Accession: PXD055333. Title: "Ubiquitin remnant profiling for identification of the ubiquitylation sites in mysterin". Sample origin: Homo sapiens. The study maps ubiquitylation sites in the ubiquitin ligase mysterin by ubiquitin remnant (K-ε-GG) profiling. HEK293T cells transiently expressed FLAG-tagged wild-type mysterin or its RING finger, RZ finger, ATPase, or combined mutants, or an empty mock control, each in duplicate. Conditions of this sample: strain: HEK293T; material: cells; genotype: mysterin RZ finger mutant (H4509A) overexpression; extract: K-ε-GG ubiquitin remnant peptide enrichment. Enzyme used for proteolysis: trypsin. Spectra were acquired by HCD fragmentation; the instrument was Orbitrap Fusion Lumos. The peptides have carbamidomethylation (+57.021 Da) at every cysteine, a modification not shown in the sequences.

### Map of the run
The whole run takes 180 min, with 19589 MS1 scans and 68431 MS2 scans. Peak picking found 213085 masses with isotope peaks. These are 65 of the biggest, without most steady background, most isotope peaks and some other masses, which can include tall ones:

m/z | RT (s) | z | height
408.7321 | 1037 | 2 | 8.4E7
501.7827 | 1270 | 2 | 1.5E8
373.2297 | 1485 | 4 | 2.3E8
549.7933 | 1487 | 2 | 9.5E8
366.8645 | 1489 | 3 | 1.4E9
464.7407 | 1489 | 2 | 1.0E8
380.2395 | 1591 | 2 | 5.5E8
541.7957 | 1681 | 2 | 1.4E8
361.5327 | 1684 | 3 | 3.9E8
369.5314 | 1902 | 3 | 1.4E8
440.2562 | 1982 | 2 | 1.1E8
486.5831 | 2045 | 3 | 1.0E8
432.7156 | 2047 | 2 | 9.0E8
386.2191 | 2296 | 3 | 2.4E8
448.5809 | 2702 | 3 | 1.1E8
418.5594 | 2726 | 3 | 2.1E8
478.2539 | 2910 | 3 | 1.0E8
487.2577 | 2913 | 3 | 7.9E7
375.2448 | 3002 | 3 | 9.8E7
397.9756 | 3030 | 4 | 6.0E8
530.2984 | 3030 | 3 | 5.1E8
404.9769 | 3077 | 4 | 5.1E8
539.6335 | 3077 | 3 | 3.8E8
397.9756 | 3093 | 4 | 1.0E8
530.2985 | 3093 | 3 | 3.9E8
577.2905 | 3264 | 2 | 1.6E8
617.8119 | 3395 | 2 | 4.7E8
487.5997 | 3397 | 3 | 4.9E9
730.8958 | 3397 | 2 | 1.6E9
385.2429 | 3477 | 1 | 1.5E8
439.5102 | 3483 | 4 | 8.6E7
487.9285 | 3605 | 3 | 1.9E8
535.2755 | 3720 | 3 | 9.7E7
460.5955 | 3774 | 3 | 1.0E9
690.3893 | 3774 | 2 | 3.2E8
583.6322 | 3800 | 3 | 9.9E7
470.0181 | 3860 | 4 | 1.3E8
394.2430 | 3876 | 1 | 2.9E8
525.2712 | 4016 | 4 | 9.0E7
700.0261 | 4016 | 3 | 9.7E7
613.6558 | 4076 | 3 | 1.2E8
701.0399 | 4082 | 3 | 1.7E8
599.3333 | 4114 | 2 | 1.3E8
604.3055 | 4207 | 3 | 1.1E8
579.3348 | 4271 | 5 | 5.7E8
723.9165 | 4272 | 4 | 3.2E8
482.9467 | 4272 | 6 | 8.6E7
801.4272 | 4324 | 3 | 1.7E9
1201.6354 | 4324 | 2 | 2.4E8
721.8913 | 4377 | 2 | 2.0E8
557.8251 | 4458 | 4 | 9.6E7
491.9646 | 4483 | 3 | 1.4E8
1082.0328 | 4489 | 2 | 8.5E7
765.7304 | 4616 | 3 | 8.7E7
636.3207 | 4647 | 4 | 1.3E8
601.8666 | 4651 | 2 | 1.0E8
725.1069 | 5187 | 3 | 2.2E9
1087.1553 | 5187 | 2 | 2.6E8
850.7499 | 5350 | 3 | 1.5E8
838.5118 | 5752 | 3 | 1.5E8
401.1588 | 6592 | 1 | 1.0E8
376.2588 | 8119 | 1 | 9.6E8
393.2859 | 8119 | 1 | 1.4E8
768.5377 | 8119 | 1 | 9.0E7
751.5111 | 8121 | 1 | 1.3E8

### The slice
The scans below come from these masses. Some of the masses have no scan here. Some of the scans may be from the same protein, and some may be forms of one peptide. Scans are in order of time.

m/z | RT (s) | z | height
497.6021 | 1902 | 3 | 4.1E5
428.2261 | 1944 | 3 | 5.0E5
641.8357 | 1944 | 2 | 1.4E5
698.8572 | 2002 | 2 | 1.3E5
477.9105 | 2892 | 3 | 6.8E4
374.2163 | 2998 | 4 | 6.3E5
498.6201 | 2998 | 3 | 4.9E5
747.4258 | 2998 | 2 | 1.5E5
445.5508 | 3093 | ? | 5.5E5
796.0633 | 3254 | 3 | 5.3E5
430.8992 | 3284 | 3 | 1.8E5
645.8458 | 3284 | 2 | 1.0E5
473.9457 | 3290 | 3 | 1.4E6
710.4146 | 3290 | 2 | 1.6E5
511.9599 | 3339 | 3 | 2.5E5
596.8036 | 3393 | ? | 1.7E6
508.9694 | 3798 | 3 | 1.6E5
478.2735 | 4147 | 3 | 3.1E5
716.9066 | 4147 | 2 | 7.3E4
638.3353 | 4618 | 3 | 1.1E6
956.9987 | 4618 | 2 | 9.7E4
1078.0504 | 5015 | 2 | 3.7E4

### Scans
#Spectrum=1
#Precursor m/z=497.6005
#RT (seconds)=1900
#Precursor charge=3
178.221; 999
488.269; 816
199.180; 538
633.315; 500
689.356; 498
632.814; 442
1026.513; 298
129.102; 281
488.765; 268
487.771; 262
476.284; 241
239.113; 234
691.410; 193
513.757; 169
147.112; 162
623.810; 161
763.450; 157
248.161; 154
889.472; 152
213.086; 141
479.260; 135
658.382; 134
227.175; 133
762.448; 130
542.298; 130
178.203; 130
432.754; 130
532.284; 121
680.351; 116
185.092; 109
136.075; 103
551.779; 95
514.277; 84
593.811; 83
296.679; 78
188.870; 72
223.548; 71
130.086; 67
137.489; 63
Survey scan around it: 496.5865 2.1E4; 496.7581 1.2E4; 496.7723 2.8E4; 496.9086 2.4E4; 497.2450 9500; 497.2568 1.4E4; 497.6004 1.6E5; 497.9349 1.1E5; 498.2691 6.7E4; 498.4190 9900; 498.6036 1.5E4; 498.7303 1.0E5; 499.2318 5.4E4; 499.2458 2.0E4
Best candidate: LLTHHK(gg)DHFTK, 99%
Fragment matches:
y1-H2O: 129.102
y1-NH3: 130.086
y1: 147.112
a2: 199.180
b2: 227.175
y2: 248.161
y7^2+: 513.757
y4-H2O: 514.277
y4: 532.284
y9-H2O^2+: 623.810
y9^2+: 632.814
y9^2+ isotope: 633.315
y10-H2O^2+: 680.351
y10^2+: 689.356
y7: 1026.513

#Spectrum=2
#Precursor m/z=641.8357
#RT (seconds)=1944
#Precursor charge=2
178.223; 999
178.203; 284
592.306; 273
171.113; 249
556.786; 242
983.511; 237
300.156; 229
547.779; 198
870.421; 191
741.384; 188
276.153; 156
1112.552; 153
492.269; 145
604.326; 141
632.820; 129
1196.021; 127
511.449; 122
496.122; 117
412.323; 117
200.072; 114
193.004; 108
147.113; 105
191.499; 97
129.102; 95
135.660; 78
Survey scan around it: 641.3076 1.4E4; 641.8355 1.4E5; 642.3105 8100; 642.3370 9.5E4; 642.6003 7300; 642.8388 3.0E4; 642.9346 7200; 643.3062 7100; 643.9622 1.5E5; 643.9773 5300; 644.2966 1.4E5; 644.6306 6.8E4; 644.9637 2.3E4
Best candidate: VAEIEHAEKEK, 99%
Fragment matches:
y1-H2O: 129.102
y1: 147.113
b2: 171.113
y2: 276.153
b3: 300.156
y8^2+: 492.269
y9-H2O^2+: 547.779
y9^2+: 556.786
y10^2+: 592.306
y5: 604.326
parent-H2O^2+: 632.820
y6: 741.384
y7: 870.421
y8: 983.511
y9: 1112.552

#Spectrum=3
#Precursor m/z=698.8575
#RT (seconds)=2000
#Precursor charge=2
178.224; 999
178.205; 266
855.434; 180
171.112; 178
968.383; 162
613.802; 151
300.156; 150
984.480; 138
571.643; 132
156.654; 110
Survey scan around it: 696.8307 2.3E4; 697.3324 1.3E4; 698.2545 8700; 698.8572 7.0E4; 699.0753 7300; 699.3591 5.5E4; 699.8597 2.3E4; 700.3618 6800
Relative to scan 2, the neutral mass is about 114.04 Da heavier. Shared peaks include that scan's b2 and b3. Moved by the same mass, divided by the ion's charge: that scan's y6 to 855.434, y7 to 984.480, y9^2+ to 613.802.
Best candidate: VAEIEHAEK(gg)EK, 75%; VAEIEHAEKEK(gg), 15%
The peaks do not settle the modification site.
Fragment matches, taking the likeliest candidate:
b2: 171.112
b3: 300.156
y9^2+: 613.802
y6: 855.434
y7: 984.480

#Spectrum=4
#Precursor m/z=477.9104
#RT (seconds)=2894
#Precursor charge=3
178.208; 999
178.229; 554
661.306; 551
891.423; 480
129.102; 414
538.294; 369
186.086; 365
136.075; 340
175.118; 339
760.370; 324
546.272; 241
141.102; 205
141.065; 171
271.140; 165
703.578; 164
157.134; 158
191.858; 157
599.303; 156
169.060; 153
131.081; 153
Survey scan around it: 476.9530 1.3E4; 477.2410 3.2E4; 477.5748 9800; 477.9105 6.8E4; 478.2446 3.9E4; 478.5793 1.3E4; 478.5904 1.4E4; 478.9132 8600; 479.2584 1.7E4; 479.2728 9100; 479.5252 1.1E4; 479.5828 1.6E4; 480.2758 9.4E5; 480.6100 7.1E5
Best candidate: GQLK(gg)MVDSFHR, 99%
Fragment matches:
b2-NH3: 169.060
y1: 175.118
b2: 186.086
y4: 546.272
y5: 661.306
y6: 760.370
y7: 891.423

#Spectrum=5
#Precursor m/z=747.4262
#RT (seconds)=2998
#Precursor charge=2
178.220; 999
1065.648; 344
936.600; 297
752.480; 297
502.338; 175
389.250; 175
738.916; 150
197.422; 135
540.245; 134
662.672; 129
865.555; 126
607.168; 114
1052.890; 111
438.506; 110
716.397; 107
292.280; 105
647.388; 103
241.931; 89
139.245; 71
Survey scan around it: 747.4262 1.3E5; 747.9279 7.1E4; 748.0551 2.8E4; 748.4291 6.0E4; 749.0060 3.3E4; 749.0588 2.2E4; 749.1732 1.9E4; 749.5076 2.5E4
Best candidate: GSGNLEAIHIIK(gg)K, 90%; GSGNLEAIHIIKK(gg), 5%
The peaks do not settle the modification site.
Fragment matches, taking the likeliest candidate:
y2: 389.250
y3: 502.338
b6-H2O: 540.245
parent-NH3^2+: 738.916
y5: 752.480
y6: 865.555
y7: 936.600
y8: 1065.648

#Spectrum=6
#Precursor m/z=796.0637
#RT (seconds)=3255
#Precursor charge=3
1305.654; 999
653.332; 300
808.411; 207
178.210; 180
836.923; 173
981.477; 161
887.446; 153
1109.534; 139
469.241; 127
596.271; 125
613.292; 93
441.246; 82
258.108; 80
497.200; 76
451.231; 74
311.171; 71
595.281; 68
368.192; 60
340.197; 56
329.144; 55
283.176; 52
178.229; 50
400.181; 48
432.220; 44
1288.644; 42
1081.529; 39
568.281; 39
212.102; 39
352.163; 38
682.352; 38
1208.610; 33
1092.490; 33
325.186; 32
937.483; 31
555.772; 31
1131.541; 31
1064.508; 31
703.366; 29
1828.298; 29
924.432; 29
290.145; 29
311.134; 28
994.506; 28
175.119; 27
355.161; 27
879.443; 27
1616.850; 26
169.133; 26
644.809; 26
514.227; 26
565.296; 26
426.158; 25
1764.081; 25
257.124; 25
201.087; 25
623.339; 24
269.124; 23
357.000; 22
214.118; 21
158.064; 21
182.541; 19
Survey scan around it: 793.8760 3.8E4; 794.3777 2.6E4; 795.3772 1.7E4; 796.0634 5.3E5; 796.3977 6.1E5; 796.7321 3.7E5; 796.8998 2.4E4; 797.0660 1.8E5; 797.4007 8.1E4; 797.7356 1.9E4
Best candidate: GAEAANVTGPGGVPVQGSK(gg)YAADR, 99%
Fragment matches:
y1: 175.119
int. AE: 201.087
int. GPG: 212.102
int. NV: 214.118
int. AAN: 257.124
b3: 258.108
int. GPGG: 269.124
y2: 290.145
b4-H2O: 311.134
int. PGGV: 311.171
int. PVQ: 325.186
b4: 329.144
b5: 400.181
y4: 432.220
int. PVQGS: 469.241
b6-NH3: 497.200
b6: 514.227
y5: 595.281
b7-NH3: 596.271
b7: 613.292
y11-NH3^2+: 644.809
y11^2+: 653.332
y15^2+: 808.411
y16^2+: 836.923
y17^2+: 887.446
y8: 981.477
b13-NH3: 1064.508
b13: 1081.529
y9: 1109.534
y10: 1208.610
y11: 1305.654

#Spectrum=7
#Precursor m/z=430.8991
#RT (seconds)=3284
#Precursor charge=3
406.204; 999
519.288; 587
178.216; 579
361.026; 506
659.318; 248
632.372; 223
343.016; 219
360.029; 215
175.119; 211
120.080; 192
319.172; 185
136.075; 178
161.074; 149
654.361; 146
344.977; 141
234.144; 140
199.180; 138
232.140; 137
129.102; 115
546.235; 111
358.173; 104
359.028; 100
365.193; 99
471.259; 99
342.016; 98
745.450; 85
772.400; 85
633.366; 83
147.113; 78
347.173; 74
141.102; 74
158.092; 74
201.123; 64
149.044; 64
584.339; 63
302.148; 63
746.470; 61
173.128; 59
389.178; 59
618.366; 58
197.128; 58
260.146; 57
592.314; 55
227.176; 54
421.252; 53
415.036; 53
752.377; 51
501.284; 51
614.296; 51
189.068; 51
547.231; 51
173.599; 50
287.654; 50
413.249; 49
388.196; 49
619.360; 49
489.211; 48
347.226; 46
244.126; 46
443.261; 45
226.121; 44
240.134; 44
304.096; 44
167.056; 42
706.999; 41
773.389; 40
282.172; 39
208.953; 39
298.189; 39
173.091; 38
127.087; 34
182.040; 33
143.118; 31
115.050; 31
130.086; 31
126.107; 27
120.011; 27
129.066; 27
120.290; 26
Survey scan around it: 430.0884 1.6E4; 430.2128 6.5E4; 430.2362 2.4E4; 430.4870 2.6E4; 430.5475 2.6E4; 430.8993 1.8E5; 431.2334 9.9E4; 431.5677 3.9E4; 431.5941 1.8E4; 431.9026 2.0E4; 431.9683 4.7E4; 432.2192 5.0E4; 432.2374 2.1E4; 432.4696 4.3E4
Best candidate: GMDK(gg)ILLSSGR, 99%
Fragment matches:
y1-NH3: 158.092
a2: 161.074
int. LS-CO: 173.128
y1: 175.119
b2: 189.068
int. IL-CO: 199.180
int. LS: 201.123
int. IL: 227.176
y2: 232.140
y5^2+: 260.146
y3-NH3: 302.148
b3: 304.096
y3: 319.172
int. DK(gg): 358.173
y4-H2O: 388.196
y4-NH3: 389.178
y4: 406.204
int. DK(gg)I: 471.259
int. MDK(gg): 489.211
y5: 519.288
b4: 546.235
int. DK(gg)IL: 584.339
y6: 632.372
b5: 659.318
y7: 745.450
b6: 772.400

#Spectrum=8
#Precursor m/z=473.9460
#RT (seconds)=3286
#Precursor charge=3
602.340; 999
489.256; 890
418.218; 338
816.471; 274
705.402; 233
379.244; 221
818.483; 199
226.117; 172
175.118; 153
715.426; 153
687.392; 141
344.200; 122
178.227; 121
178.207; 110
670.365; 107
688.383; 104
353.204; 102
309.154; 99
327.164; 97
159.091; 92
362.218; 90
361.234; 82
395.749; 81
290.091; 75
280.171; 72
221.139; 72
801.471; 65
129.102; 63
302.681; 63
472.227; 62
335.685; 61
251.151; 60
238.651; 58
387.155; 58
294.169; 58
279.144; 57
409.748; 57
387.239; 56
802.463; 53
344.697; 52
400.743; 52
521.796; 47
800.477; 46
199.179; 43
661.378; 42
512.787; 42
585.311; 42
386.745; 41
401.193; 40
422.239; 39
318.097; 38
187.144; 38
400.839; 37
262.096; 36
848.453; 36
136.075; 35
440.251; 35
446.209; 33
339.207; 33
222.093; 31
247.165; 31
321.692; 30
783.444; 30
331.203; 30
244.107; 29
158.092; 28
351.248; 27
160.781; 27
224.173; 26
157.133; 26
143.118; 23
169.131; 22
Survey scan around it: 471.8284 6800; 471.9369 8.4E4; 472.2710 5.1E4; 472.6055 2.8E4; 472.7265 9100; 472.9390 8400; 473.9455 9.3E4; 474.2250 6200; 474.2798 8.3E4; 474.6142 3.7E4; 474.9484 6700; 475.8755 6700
Best candidate: KIHPQTIIAGWR, 99%
Fragment matches:
y1-NH3: 158.092
W immonium: 159.091
y1: 175.118
b2-H2O: 224.173
int. PQ: 226.117
b4^2+: 238.651
int. GW: 244.107
int. IH: 251.151
b5-NH3^2+: 294.169
b5^2+: 302.681
int. PQT-H2O: 309.154
int. PQT: 327.164
b6-H2O^2+: 344.200
a3: 351.248
b6^2+: 353.204
b3-H2O: 361.234
b3-NH3: 362.218
b3: 379.244
b7-H2O^2+: 400.743
y3-NH3: 401.193
b7^2+: 409.748
y3: 418.218
int. PQTI: 440.251
y4-NH3: 472.227
y4: 489.256
y5-NH3: 585.311
y5: 602.340
b6-H2O: 687.392
b6: 705.402
y6: 715.426
b7-H2O: 800.477
y7: 816.471
b7: 818.483

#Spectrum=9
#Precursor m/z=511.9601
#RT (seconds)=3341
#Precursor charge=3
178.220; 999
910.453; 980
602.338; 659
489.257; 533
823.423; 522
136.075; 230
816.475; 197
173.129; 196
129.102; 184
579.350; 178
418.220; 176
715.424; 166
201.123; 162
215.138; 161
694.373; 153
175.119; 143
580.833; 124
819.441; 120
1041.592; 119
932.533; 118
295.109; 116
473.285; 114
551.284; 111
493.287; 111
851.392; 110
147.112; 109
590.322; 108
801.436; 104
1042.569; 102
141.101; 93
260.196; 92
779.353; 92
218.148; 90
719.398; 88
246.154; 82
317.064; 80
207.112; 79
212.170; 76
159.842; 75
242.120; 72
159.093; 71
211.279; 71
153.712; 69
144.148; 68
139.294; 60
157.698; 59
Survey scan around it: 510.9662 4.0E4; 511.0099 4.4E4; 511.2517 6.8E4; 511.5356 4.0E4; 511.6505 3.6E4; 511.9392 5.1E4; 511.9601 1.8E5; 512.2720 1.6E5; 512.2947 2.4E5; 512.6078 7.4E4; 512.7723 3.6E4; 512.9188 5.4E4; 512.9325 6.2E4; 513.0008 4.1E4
Relative to scan 8, the neutral mass is about 114.04 Da heavier. The peaks in common include scan 8's y1, y3, y4, y5, y6 and y7. Shifted by that mass: that scan's b3 to 493.287, b6 to 819.441, b7 to 932.533.
Best candidate: K(gg)IHPQTIIAGWR, 99%
Fragment matches:
W immonium: 159.093
y1: 175.119
y3: 418.220
y4: 489.257
b3: 493.287
y5: 602.338
y6: 715.424
b6-H2O: 801.436
y7: 816.475
b6: 819.441
b7: 932.533
y9: 1041.592
Likely co-fragmented peptide: LSEDYGVLK [z=2] - y1 147.112, b2 201.123, y2 260.196, y5 579.350, y6 694.373, y7 823.423, y8 910.453

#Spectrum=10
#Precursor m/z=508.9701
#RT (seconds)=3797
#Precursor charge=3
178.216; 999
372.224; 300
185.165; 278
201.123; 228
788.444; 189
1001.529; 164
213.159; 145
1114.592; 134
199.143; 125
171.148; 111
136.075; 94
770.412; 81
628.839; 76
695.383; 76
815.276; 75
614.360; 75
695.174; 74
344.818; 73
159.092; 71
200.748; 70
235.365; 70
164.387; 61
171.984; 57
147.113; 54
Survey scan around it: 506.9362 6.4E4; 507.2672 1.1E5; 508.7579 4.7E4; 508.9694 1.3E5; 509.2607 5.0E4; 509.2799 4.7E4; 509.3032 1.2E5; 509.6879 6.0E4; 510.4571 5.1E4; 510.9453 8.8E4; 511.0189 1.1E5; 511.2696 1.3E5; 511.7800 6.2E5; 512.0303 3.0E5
Best candidate: LVVVLCNLK(gg)PQK, 99%
Fragment matches:
y1: 147.113
a2: 185.165
b2: 213.159
y3: 372.224
y4: 614.360
y7: 1001.529
y8: 1114.592

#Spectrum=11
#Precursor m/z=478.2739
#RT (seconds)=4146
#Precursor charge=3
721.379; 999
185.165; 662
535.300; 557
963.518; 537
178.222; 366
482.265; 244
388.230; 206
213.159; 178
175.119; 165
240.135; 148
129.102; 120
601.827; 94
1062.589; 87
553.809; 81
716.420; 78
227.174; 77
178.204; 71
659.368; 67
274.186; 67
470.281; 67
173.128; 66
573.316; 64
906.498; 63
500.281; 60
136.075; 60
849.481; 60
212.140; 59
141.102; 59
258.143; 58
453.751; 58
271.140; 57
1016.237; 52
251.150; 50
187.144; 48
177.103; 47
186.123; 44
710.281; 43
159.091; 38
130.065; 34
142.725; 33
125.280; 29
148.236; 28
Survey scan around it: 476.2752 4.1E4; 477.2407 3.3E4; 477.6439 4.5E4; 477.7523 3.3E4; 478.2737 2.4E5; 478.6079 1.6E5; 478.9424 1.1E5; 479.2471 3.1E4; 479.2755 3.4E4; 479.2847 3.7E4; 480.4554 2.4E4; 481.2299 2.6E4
Best candidate: VLGTVK(gg)WFNVR, 99%
Fragment matches:
W immonium: 159.091
y1: 175.119
a2: 185.165
b2: 213.159
int. GTV-H2O: 240.135
int. GTV: 258.143
y2: 274.186
y3: 388.230
y6^2+: 482.265
int. GTVK(gg): 500.281
y4: 535.300
y8-H2O^2+: 573.316
y9-H2O^2+: 601.827
y5: 721.379
y6: 963.518
y7: 1062.589

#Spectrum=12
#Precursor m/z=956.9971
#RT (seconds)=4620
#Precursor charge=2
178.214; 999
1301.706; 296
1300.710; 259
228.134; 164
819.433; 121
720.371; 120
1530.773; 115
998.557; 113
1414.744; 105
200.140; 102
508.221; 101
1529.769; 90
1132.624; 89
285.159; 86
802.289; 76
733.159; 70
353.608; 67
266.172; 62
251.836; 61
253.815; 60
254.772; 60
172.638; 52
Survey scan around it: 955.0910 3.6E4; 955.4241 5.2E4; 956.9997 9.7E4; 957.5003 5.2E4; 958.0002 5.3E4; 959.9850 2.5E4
Best candidate: NIGVDNPAAK(gg)VLVDMSR, 99%
Fragment matches:
a2: 200.140
b2: 228.134
b3: 285.159
y4: 508.221
y6: 720.371
y7: 819.433
y9: 1132.624
y11: 1300.710
y11 isotope: 1301.706
y12: 1414.744
y13: 1529.769
y13 isotope: 1530.773

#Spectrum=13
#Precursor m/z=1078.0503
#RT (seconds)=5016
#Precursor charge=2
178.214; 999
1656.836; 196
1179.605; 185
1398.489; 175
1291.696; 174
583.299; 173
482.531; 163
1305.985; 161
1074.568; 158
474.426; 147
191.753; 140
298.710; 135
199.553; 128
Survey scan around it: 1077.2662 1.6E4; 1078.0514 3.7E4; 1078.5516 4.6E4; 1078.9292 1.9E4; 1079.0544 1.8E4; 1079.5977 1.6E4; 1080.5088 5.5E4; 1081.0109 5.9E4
Best candidate: LGGSLADSYLDEGFLLDK(gg)K, 55%; LGGSLADSYLDEGFLLDKK(gg), 5%
The peaks do not settle the modification site.
Fragment matches, taking the likeliest candidate:
y10: 1291.696
y13: 1656.836

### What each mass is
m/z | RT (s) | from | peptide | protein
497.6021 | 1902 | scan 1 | LLTHHK(gg)DHFTK | CCT2
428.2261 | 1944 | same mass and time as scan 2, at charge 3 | VAEIEHAEKEK | CCT2
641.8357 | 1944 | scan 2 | VAEIEHAEKEK | CCT2
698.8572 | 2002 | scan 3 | VAEIEHAEK(gg)EK (site uncertain) | CCT2
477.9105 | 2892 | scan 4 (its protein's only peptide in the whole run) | GQLK(gg)MVDSFHR | PPFIA1 (or a close relative) (rests on one peptide)
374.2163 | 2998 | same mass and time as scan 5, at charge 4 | GSGNLEAIHIIK(gg)K (site uncertain) | CCT2
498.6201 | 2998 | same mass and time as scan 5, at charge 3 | GSGNLEAIHIIK(gg)K (site uncertain) | CCT2
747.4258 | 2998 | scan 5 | GSGNLEAIHIIK(gg)K (site uncertain) | CCT2
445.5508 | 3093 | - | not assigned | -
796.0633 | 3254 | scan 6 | GAEAANVTGPGGVPVQGSK(gg)YAADR | YBX1
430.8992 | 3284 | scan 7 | GMDK(gg)ILLSSGR | CCT2
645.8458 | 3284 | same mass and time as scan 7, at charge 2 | GMDK(gg)ILLSSGR | CCT2
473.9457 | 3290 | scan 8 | KIHPQTIIAGWR | CCT2
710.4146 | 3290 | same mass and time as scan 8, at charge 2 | KIHPQTIIAGWR | CCT2
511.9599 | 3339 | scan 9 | K(gg)IHPQTIIAGWR | CCT2
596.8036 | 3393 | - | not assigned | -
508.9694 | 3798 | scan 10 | LVVVLCNLK(gg)PQK | YARS1
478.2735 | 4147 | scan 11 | VLGTVK(gg)WFNVR | YBX1 (or a close relative)
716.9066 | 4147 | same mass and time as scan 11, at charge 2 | VLGTVK(gg)WFNVR | YBX1 (or a close relative)
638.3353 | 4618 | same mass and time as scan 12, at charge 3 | NIGVDNPAAK(gg)VLVDMSR | CCT2
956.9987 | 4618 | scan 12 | NIGVDNPAAK(gg)VLVDMSR | CCT2
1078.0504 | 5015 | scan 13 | LGGSLADSYLDEGFLLDK(gg)K (uncertain) | CCT2, if the peptide is right

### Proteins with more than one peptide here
- Scans 1, 2, 3, 5, 7, 8, 9 and 12: 6 peptides of T-complex protein 1 subunit beta (CCT2, P78371). These scans cover residues 47-57, 73-89, 120-131, 171-181, 192-204 and 264-274 of its 535 residues. Scan 13 may belong here too.
- Scans 6 and 11: 2 peptides of Y-box-binding protein 1 (YBX1, P67809). These scans cover residues 59-69 and 119-142 of its 324 residues. 1 of the peptides could also come from a close relative.